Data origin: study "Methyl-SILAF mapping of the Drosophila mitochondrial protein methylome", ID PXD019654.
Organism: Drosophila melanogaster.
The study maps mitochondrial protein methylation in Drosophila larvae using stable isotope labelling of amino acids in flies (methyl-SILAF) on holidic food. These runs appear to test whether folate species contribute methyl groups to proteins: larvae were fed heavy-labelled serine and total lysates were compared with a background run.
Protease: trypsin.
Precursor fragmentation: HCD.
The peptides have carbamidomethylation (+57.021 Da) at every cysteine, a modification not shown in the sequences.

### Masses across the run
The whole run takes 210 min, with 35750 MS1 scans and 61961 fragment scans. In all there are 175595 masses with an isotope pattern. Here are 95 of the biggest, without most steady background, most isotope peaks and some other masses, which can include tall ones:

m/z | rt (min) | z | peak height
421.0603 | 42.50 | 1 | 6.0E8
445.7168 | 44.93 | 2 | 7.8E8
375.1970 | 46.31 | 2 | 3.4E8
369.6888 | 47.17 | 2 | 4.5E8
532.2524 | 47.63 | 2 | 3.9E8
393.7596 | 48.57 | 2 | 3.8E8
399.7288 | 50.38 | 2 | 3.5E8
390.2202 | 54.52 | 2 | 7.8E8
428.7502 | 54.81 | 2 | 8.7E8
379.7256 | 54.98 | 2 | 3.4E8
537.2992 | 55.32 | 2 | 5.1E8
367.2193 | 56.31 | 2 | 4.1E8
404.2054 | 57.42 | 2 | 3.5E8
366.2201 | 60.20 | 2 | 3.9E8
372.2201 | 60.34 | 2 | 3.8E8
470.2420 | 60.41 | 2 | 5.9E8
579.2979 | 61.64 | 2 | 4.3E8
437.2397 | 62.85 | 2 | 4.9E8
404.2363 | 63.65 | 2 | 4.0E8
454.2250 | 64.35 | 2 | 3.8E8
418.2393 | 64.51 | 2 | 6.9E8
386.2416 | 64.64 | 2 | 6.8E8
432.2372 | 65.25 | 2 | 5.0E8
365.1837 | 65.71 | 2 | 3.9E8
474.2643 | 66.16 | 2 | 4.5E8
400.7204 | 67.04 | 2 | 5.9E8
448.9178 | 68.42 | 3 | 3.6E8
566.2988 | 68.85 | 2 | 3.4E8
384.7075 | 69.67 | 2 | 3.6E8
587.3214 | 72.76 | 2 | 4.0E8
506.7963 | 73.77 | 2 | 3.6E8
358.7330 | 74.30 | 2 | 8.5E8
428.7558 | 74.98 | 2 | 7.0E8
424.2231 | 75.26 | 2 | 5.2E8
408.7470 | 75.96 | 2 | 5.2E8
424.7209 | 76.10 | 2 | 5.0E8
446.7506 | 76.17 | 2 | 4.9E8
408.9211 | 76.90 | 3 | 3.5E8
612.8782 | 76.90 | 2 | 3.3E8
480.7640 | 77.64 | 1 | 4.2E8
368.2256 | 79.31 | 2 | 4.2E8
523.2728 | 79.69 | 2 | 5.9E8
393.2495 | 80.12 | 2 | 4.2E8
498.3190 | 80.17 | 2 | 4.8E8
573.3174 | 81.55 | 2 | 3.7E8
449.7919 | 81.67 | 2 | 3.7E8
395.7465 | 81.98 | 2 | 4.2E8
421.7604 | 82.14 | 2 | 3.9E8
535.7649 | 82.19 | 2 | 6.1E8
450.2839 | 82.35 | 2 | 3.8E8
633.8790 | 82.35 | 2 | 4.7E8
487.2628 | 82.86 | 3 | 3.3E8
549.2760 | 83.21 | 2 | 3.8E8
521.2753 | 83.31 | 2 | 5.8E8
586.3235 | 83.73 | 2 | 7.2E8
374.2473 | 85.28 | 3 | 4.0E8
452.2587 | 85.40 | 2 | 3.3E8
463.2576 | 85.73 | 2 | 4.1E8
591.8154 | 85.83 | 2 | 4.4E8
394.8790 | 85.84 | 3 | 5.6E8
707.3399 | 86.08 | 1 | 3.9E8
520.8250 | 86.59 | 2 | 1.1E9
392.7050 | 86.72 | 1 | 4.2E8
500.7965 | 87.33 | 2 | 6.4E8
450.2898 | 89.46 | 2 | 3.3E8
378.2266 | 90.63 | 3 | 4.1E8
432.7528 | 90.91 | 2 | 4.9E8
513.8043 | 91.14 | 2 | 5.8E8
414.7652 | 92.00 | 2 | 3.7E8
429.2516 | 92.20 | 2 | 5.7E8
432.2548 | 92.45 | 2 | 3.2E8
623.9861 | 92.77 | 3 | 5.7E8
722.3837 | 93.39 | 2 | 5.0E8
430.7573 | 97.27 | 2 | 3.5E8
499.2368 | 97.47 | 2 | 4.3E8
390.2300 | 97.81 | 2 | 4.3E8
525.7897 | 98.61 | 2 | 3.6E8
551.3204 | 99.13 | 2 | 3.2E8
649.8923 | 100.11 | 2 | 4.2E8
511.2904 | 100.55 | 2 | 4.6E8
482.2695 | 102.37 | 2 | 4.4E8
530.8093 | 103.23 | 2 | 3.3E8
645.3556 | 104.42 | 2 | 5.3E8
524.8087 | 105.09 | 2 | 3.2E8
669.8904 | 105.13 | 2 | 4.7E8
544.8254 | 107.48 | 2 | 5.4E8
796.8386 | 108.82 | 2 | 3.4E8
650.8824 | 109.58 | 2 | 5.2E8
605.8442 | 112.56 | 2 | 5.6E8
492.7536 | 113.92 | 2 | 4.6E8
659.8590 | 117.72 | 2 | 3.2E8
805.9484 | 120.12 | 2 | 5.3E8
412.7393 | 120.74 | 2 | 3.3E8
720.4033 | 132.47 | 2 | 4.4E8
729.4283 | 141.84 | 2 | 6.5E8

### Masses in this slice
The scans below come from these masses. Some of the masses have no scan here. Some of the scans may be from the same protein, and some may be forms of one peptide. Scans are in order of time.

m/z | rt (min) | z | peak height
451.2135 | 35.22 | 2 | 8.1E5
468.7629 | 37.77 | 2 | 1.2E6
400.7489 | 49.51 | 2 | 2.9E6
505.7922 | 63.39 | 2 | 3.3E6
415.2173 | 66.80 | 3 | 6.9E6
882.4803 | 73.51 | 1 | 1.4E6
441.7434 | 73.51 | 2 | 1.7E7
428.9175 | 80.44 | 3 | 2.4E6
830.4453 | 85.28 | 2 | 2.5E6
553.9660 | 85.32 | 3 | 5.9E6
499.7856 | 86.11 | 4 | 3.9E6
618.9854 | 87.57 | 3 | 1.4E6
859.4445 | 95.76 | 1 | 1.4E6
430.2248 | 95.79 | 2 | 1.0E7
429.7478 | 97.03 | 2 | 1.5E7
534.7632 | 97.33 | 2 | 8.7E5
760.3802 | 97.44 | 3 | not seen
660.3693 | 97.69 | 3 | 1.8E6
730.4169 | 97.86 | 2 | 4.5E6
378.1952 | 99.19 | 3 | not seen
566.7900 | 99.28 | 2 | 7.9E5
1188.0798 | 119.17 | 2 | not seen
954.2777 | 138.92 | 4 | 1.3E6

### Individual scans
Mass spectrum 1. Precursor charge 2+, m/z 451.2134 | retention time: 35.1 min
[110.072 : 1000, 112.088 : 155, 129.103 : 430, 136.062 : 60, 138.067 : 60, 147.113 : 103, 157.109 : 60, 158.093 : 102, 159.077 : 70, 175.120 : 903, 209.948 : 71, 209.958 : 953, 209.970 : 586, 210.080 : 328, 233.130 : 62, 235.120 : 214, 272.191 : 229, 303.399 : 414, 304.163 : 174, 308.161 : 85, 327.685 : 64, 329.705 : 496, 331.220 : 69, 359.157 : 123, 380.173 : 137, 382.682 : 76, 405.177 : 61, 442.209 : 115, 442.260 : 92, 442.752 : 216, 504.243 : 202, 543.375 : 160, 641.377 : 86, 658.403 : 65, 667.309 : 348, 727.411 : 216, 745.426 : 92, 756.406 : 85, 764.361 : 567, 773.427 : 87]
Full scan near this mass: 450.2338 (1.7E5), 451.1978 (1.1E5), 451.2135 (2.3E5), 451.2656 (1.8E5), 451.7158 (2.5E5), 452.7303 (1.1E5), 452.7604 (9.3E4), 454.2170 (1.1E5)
Candidate: HPYAEER [secure]
Peak assignments: 175.120 is y1 +R; 304.163 is y2 +E; 504.243 is y4 +AE; 667.309 is y5 +Y; 764.361 is y6 +P; 382.682 is y6++; 235.120 is b2 +HP; 157.109 is y1-H2O; 158.093 is y1-NH3; 380.173 is b3-H2O; 442.209 is p-H2O++; 110.072 is imm H; 112.088 is imm R-NH3

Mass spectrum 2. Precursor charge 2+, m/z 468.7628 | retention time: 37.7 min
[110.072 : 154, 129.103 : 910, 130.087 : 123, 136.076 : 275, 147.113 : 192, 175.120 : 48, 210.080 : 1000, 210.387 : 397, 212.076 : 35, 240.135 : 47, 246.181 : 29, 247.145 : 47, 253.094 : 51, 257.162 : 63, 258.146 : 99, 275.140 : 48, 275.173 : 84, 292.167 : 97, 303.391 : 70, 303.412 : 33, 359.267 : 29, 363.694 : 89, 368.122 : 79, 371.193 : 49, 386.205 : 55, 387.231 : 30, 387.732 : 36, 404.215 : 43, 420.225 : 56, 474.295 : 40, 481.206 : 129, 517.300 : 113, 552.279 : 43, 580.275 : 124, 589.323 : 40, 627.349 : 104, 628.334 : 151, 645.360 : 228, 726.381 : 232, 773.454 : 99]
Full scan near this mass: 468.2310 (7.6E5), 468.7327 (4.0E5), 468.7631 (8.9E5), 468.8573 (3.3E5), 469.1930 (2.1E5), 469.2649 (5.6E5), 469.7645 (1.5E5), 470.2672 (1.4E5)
Candidate: YKQLEQK [secure]
Peak assignments: 147.113 is y1 +K; 275.173 is y2 +Q; 404.215 is y3 +E; 517.300 is y4 +L; 645.360 is y5 +Q; 773.454 is y6 +K; 387.231 is y6++; 292.167 is b2 +YK; 420.225 is b3 +Q; 129.103 is y1-H2O; 130.087 is y1-NH3; 257.162 is y2-H2O; 258.146 is y2-NH3; 386.205 is y3-H2O; 627.349 is y5-H2O; 628.334 is y5-NH3; 275.140 is b2-NH3; 371.193 is internal QLE; 136.076 is imm Y

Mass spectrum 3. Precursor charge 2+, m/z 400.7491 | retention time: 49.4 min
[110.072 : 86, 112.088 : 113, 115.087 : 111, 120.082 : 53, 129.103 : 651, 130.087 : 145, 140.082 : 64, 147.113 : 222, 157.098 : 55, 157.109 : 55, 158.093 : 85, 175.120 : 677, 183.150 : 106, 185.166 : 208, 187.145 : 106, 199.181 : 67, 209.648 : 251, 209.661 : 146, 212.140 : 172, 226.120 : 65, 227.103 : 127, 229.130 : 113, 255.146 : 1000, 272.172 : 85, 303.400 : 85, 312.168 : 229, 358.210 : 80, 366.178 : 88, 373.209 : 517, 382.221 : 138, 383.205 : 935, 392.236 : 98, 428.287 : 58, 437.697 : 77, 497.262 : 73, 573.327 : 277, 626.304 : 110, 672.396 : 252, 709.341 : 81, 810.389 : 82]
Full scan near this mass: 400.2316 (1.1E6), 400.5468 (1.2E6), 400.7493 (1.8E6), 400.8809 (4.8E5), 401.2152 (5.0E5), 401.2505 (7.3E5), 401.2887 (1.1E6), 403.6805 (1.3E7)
Candidate: KVSLPEK [secure]
Peak assignments: 147.113 is y1 +K; 373.209 is y3 +PE; 573.327 is y5 +SL; 672.396 is y6 +V; 428.287 is b4; 129.103 is y1-H2O; 130.087 is y1-NH3; 392.236 is p-NH3++

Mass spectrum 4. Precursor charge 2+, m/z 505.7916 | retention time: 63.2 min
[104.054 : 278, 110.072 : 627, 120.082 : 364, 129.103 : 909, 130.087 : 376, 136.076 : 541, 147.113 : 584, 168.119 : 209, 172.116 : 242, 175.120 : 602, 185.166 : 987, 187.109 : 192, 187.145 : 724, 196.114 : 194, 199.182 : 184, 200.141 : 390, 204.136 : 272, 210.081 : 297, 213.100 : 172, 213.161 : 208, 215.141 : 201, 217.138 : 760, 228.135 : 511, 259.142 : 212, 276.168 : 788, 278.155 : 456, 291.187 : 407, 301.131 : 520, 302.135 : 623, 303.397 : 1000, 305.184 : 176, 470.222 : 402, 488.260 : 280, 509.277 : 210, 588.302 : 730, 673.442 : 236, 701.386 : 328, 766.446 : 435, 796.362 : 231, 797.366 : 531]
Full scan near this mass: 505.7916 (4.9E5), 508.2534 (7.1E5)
Candidate: MINYITKK [probable]
Peak assignments: 147.113 is y1 +K; 766.446 is y6; 129.103 is y1-H2O; 130.087 is y1-NH3; 217.138 is a2; 104.054 is imm M; 136.076 is imm Y

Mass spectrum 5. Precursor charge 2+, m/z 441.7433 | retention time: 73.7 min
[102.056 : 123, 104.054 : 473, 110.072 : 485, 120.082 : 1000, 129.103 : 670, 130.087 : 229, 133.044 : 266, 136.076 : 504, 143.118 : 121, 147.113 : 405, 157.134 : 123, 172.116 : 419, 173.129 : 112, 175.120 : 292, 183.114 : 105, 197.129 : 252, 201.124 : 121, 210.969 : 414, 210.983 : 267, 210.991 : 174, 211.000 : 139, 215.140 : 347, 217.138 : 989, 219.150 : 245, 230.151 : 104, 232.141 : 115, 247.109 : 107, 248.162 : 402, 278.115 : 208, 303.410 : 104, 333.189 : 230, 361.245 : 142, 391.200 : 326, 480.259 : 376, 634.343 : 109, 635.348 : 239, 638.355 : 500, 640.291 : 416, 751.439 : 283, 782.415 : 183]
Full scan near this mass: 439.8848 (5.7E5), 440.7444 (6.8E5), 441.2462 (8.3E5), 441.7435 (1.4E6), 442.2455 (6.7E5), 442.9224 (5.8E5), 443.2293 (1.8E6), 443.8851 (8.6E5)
Candidate: MINYITK [secure]
Peak assignments: 147.113 is y1 +K; 248.162 is y2 +T; 361.245 is y3 +I; 638.355 is y5 +NY; 751.439 is y6 +I; 129.103 is y1-H2O; 130.087 is y1-NH3; 230.151 is y2-H2O; 217.138 is a2; 391.200 is internal INY; 104.054 is imm M; 136.076 is imm Y

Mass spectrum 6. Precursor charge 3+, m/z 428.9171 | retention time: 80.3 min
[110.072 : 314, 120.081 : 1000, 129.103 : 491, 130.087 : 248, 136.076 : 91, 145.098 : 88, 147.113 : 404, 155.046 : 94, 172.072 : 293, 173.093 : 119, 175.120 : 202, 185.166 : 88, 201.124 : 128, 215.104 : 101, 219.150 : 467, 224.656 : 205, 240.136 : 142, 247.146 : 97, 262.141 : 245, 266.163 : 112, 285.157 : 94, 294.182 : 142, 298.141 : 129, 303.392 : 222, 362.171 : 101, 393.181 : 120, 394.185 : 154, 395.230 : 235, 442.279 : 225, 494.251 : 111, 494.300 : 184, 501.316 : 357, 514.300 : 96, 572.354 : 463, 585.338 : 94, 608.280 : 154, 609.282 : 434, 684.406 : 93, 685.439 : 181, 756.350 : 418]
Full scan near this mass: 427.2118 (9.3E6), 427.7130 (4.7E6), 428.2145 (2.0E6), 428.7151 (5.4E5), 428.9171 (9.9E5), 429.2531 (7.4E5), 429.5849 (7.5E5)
Candidate: HKPISDIVTFK [secure]
Peak assignments: 147.113 is y1 +K; 294.182 is y2 +F; 395.230 is y3 +T; 494.300 is y4 +V; 266.163 is b2 +HK; 129.103 is y1-H2O; 130.087 is y1-NH3; 110.072 is imm H; 120.081 is imm F

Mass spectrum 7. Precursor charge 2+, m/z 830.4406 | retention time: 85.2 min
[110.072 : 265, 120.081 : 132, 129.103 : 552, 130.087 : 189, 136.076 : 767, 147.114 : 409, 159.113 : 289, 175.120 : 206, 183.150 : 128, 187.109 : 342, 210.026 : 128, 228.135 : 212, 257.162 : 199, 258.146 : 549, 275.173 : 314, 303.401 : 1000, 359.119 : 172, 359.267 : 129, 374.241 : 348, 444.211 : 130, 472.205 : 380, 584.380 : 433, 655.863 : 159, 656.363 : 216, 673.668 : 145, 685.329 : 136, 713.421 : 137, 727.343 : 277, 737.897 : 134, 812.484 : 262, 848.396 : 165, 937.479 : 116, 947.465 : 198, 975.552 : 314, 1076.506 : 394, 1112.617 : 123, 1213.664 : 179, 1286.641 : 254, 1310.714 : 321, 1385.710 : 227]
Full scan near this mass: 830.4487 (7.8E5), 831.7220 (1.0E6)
Candidate: SVYPTHYVEPIVQK [secure]
Peak assignments: 147.114 is y1 +K; 275.173 is y2 +Q; 374.241 is y3 +V; 584.380 is y5 +PI; 713.421 is y6 +E; 812.484 is y7 +V; 975.552 is y8 +Y; 1112.617 is y9 +H; 1213.664 is y10 +T; 1310.714 is y11 +P; 655.863 is y11++; 187.109 is b2 +SV; 685.329 is b6; 848.396 is b7 +Y; 947.465 is b8 +V; 1076.506 is b9 +E; 1286.641 is b11 +PI; 1385.710 is b12 +V; 129.103 is y1-H2O; 130.087 is y1-NH3; 257.162 is y2-H2O; 258.146 is y2-NH3; 159.113 is a2; 228.135 is internal VQ; 727.343 is internal PTHYVE; 110.072 is imm H; 136.076 is imm Y; 656.363 is y11++ M+1

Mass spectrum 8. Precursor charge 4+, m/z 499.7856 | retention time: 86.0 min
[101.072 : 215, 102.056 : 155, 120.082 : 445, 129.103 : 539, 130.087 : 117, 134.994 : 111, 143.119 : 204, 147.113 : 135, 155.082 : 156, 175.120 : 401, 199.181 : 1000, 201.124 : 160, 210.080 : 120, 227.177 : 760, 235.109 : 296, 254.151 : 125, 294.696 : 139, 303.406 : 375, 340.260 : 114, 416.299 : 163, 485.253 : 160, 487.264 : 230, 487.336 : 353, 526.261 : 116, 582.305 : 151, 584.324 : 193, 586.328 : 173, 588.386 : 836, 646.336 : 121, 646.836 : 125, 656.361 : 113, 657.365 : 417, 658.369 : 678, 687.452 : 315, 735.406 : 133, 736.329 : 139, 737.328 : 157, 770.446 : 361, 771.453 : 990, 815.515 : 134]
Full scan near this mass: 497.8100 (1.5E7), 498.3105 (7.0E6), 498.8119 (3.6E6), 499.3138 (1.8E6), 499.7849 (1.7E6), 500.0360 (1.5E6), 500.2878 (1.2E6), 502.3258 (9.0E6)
Candidate: QAVENCRPLLQVTAIKR [probable]
Peak assignments: 175.120 is y1 +R; 416.299 is y3 +IK; 487.336 is y4 +A; 588.386 is y5 +T; 294.696 is y5++; 687.452 is y6 +V; 815.515 is y7 +Q; 526.261 is b9-NH3++; 582.305 is b10-H2O++; 646.336 is b11-H2O++; 101.072 is a1; 102.056 is imm E; 646.836 is b11-H2O++ M+1

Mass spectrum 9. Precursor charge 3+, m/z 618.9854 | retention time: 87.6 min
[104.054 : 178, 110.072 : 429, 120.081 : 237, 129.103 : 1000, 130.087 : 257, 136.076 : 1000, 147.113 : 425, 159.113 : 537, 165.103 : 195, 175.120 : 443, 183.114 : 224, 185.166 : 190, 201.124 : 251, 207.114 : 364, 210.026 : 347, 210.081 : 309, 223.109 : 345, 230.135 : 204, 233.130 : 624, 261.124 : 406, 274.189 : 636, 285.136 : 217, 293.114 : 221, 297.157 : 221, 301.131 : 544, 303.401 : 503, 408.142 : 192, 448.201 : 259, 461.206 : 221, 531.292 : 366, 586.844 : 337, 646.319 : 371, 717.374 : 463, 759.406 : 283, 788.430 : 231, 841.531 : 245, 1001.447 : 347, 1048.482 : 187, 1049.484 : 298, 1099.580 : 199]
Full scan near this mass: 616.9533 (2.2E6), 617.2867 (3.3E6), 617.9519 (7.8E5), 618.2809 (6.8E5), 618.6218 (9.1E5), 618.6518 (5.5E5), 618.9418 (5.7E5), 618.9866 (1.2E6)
Candidate: YHFHVAPDKLDGALDR picked at isotope +1 [probable]
Peak assignments: 175.120 is y1 +R; 531.292 is y5; 646.319 is y6 +D; 759.406 is y7 +L; 1099.580 is y10 +PDK; 301.131 is b2 +YH; 448.201 is b3 +F; 110.072 is imm H; 120.081 is imm F; 136.076 is imm Y

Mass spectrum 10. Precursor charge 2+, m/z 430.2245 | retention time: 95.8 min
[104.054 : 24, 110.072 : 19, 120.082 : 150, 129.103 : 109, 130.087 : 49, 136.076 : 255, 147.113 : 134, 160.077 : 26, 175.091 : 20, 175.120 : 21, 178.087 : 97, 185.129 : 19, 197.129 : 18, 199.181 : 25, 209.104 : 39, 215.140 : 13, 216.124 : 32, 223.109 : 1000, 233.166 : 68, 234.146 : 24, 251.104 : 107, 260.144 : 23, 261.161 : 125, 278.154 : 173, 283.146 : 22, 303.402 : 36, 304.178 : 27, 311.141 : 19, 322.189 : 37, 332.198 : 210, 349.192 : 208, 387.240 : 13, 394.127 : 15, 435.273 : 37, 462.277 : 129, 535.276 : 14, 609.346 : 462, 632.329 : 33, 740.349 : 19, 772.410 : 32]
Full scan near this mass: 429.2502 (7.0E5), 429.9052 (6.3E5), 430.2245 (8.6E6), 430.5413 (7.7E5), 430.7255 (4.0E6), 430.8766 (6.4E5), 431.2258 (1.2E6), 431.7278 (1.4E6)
Candidate: SYFLAMK [secure]
Peak assignments: 147.113 is y1 +K; 278.154 is y2 +M; 349.192 is y3 +A; 462.277 is y4 +L; 609.346 is y5 +F; 772.410 is y6 +Y; 251.104 is b2 +SY; 129.103 is y1-H2O; 130.087 is y1-NH3; 260.144 is y2-H2O; 223.109 is a2; 185.129 is internal LA; 233.166 is internal FL-CO; 261.161 is internal FL; 283.146 is internal YF-CO; 311.141 is internal YF; 332.198 is internal FLA; 104.054 is imm M; 120.082 is imm F; 136.076 is imm Y

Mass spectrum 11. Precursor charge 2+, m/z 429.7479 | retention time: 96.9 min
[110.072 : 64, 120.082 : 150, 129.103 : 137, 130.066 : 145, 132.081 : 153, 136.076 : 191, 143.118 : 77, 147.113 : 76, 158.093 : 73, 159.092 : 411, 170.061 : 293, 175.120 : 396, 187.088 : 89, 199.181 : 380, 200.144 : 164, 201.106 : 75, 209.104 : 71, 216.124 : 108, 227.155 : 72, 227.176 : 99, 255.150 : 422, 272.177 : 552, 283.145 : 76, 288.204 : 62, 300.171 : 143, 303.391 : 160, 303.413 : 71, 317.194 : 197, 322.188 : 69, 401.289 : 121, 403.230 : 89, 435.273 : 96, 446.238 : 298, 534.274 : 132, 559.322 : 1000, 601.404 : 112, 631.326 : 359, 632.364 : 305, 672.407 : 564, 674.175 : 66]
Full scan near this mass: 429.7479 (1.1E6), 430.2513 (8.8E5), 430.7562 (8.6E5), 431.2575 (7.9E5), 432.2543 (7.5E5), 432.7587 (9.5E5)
Candidate: WLLEAAR [secure]
Peak assignments: 175.120 is y1 +R; 317.194 is y3 +AA; 446.238 is y4 +E; 559.322 is y5 +L; 672.407 is y6 +L; 300.171 is b2 +WL; 158.093 is y1-NH3; 272.177 is a2; 199.181 is internal LL-CO; 227.176 is internal LL; 159.092 is imm W

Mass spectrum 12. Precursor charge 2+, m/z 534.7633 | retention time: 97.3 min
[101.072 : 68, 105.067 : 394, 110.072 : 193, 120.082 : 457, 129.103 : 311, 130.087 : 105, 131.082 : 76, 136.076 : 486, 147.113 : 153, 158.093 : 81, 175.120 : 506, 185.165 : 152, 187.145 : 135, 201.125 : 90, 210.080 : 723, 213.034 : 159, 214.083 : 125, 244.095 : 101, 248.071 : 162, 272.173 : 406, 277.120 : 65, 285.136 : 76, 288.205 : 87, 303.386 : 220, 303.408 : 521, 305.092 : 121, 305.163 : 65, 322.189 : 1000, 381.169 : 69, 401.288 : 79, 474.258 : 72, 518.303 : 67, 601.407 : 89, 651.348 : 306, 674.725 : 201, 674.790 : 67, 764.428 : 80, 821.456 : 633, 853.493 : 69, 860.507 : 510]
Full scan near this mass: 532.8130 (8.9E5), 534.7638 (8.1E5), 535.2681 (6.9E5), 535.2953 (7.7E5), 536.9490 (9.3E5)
Candidate: SCGIDFTIR [secure]
Peak assignments: 175.120 is y1 +R; 288.205 is y2 +I; 651.348 is y5 +DFT; 764.428 is y6 +I; 821.456 is y7 +G; 248.071 is b2 +SC; 305.092 is b3 +G; 158.093 is y1-NH3; 518.303 is y4-H2O; 120.082 is imm F

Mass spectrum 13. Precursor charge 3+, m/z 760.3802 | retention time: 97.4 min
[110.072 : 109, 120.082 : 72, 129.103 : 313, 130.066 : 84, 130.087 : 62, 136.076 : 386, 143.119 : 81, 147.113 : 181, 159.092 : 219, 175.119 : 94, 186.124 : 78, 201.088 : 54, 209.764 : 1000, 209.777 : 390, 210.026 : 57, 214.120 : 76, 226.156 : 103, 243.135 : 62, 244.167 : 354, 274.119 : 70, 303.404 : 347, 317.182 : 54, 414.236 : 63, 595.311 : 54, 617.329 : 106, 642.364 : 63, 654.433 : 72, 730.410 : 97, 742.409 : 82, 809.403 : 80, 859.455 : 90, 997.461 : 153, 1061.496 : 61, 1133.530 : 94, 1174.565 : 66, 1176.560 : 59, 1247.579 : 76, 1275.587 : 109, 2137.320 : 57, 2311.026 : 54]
Candidate: VAKDTVQSWENCELNENLK picked at isotope +2 [probable]
Peak assignments: 147.113 is y1 +K; 617.329 is y5; 730.410 is y6 +L; 859.455 is y7 +E; 1133.530 is y9 +NC; 414.236 is b4; 742.409 is b7 +TVQ; 129.103 is y1-H2O; 130.087 is y1-NH3; 143.119 is a2; 159.092 is imm W

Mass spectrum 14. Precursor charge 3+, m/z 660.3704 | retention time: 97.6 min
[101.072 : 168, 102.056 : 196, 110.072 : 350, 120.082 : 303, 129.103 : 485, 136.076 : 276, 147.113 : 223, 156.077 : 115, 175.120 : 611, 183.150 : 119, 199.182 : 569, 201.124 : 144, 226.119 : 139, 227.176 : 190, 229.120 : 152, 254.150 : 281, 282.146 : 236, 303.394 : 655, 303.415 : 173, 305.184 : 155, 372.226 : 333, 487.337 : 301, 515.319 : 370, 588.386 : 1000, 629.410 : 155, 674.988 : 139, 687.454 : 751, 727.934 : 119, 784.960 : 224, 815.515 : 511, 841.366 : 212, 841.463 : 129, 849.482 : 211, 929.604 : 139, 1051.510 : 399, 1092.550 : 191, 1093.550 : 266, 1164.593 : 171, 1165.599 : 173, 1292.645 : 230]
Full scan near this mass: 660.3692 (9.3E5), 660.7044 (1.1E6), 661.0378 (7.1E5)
Relative to scan 8, this peptide measures about 17.02 Da lighter. The peaks in common include scan 8's y1, y4, y5, y6 and y7.
Candidate: [Gln->pyro-Glu]-QAVENCRPLLQVTAIKR [secure]
Peak assignments: 175.120 is y1 +R; 487.337 is y4 +AIK; 588.386 is y5 +T; 687.454 is y6 +V; 815.515 is y7 +Q; 727.934 is y12++; 784.960 is y13++ +N; 849.482 is y14++ +E; 282.146 is b3 +[Gln->pyro-Glu]-QAV; 841.366 is b7; 1051.510 is b9 +PL; 1164.593 is b10 +L; 1292.645 is b11 +Q; 254.150 is a3; 199.182 is internal LL-CO; 201.124 is internal VT; 227.176 is internal LL; 229.120 is internal VE; 101.072 is imm Q; 102.056 is imm E; 1165.599 is b10 M+1

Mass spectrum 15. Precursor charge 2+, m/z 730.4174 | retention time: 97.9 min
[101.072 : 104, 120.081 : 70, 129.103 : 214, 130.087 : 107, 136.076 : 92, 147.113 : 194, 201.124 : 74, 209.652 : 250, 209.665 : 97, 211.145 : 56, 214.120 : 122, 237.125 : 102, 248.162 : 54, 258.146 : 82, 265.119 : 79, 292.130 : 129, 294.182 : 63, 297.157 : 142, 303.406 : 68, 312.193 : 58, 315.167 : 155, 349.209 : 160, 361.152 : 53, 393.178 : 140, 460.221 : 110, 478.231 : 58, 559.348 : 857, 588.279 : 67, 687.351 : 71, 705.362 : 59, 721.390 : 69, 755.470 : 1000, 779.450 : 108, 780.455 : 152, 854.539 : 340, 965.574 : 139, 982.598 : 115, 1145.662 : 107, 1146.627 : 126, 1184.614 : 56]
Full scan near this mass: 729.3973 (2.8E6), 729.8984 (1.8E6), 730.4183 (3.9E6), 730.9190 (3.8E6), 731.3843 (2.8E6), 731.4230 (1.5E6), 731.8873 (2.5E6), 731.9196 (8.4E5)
Candidate: GGVTYQVPVPITTK [secure]
Peak assignments: 147.113 is y1 +K; 248.162 is y2 +T; 349.209 is y3 +T; 559.348 is y5 +PI; 755.470 is y7 +PV; 854.539 is y8 +V; 982.598 is y9 +Q; 1145.662 is y10 +Y; 214.120 is b3 +GGV; 315.167 is b4 +T; 478.231 is b5 +Y; 705.362 is b7 +QV; 129.103 is y1-H2O; 130.087 is y1-NH3; 965.574 is y9-NH3; 297.157 is b4-H2O; 460.221 is b5-H2O; 588.279 is b6-H2O; 687.351 is b7-H2O; 201.124 is internal VT; 211.145 is internal PI; 237.125 is internal TY-CO; 258.146 is internal GVT; 265.119 is internal TY; 292.130 is internal YQ; 294.182 is internal PVP; 312.193 is internal PIT; 393.178 is internal TYQ; 101.072 is imm Q; 136.076 is imm Y

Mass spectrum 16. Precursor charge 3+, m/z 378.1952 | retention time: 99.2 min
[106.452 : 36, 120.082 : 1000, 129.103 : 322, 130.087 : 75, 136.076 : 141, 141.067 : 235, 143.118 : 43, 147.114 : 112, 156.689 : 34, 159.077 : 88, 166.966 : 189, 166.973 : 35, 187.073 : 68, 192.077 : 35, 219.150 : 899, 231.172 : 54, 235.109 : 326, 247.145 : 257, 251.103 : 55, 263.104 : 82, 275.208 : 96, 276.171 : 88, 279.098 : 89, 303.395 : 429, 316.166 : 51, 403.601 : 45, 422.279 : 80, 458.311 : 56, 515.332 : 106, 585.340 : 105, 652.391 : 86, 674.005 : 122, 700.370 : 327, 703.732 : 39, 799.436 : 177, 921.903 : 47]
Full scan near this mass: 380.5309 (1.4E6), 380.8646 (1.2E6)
Candidate: ADFVDYFKK [secure]
Peak assignments: 147.114 is y1 +K; 275.208 is y2 +K; 422.279 is y3 +F; 585.340 is y4 +Y; 700.370 is y5 +D; 799.436 is y6 +V; 187.073 is b2 +AD; 129.103 is y1-H2O; 130.087 is y1-NH3; 159.077 is a2; 120.082 is imm F; 136.076 is imm Y

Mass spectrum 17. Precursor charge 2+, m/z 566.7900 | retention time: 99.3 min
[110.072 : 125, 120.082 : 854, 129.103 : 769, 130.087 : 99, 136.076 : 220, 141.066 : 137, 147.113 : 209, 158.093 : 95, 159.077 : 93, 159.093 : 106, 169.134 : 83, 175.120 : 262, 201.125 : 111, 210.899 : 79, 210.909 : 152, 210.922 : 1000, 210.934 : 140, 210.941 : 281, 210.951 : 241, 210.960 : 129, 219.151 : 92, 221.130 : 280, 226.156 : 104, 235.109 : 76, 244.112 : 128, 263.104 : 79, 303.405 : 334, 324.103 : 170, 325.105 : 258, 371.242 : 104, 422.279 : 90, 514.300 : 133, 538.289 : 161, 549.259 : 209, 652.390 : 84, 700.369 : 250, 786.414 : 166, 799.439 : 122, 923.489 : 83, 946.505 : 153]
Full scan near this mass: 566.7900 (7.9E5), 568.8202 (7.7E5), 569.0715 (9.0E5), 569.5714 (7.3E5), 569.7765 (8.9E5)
Same neutral mass as scan 16, in a different charge state and at about the same time. Shared peaks include that scan's y1, y3, y5 and y6.
Candidate: ADFVDYFKK [secure]
Peak assignments: 147.113 is y1 +K; 422.279 is y3 +FK; 700.369 is y5 +DY; 799.439 is y6 +V; 946.505 is y7 +F; 129.103 is y1-H2O; 130.087 is y1-NH3; 159.077 is a2; 120.082 is imm F; 136.076 is imm Y

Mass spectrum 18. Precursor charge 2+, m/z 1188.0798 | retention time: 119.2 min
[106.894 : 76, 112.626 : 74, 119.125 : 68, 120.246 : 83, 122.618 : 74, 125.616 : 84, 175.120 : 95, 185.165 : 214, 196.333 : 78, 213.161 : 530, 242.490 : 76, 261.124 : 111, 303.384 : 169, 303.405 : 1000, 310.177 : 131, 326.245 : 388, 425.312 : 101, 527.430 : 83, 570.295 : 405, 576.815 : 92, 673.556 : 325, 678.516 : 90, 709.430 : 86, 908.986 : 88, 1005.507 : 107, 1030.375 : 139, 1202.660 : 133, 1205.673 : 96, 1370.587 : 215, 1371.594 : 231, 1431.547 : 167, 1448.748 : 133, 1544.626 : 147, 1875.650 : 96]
Candidate: IVIVSQSFEPDCDLAEPYYK picked at isotope +2 [probable]
Peak assignments: 310.177 is y2 +YK; 570.295 is y4 +PY; 1370.587 is y11; 213.161 is b2 +IV; 326.245 is b3 +I; 425.312 is b4 +V; 709.430 is b7-H2O; 185.165 is a2; 1371.594 is y11 M+1

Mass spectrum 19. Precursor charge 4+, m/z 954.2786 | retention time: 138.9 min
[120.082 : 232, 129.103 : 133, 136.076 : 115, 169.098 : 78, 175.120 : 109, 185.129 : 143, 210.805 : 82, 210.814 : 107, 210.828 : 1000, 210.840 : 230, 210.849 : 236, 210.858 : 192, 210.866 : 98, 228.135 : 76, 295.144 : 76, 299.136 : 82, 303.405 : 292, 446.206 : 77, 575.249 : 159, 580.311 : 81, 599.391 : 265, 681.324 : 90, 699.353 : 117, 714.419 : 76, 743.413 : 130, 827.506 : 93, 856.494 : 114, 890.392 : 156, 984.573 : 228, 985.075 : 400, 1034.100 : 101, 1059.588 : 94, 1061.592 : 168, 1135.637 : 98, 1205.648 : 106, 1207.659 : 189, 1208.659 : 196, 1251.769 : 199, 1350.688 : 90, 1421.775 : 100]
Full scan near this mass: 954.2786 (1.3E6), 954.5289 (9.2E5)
Candidate: LALPNSFIPTNFDISDVPADAPKHPTIILDTPILR picked at isotope +2 [probable]
Peak assignments: 175.120 is y1 +R; 599.391 is y5; 714.419 is y6 +D; 827.506 is y7 +L; 1251.769 is y11; 984.573 is y18++; 1034.100 is y19++ +V; 185.129 is b2 +LA; 743.413 is b7; 856.494 is b8 +I; 299.136 is internal PNS; 446.206 is internal PNSF; 575.249 is internal PTNFD; 580.311 is internal PADAPK; 120.082 is imm F; 985.075 is y18++ M+1

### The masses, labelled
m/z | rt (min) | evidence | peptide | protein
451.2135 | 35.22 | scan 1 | HPYAEER | Ide
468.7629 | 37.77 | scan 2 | YKQLEQK | mRpS7
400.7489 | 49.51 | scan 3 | KVSLPEK | mRpS7
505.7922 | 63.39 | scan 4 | MINYITKK | mRpS7
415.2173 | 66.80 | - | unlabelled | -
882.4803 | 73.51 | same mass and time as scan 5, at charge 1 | MINYITK | mRpS7
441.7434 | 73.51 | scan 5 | MINYITK | mRpS7
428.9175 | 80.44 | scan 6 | HKPISDIVTFK | Ide
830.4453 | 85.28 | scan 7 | SVYPTHYVEPIVQK | mRpS7
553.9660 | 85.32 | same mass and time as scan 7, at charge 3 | SVYPTHYVEPIVQK | mRpS7
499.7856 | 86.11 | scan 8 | QAVENCRPLLQVTAIKR | mRpS7
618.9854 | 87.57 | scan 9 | YHFHVAPDKLDGALDR picked at isotope +1 | Ide
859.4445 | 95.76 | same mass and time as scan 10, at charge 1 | SYFLAMK | mRpS7
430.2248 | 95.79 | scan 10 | SYFLAMK | mRpS7
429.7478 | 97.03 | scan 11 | WLLEAAR | mRpS7
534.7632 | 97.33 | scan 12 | SCGIDFTIR | Ide
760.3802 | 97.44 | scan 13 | VAKDTVQSWENCELNENLK picked at isotope +2 | Ide
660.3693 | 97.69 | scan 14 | [Gln->pyro-Glu]-QAVENCRPLLQVTAIKR | mRpS7
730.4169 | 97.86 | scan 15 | GGVTYQVPVPITTK | mRpS7
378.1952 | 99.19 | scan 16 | ADFVDYFKK | Ide
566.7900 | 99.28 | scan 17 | ADFVDYFKK | Ide
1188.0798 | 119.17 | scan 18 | IVIVSQSFEPDCDLAEPYYK picked at isotope +2 | Ide
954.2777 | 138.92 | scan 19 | LALPNSFIPTNFDISDVPADAPKHPTIILDTPILR picked at isotope +2 | Ide

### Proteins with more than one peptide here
- Scans 1, 6, 9, 12, 13, 16, 17, 18 and 19: 8 peptides of Insulin-degrading enzyme (Ide, P22817). These scans cover residues 122-137, 264-270, 451-470, 478-531, 597-605, 908-916 and 956-966 of its 990 residues.
- Scans 2, 3, 4, 5, 7, 8, 10, 11, 14 and 15: 9 peptides of Small ribosomal subunit protein uS7m (mRpS7, Q9VKX4). These scans cover residues 21-41, 72-79, 124-154, 156-169 and 174-180 of its 218 residues.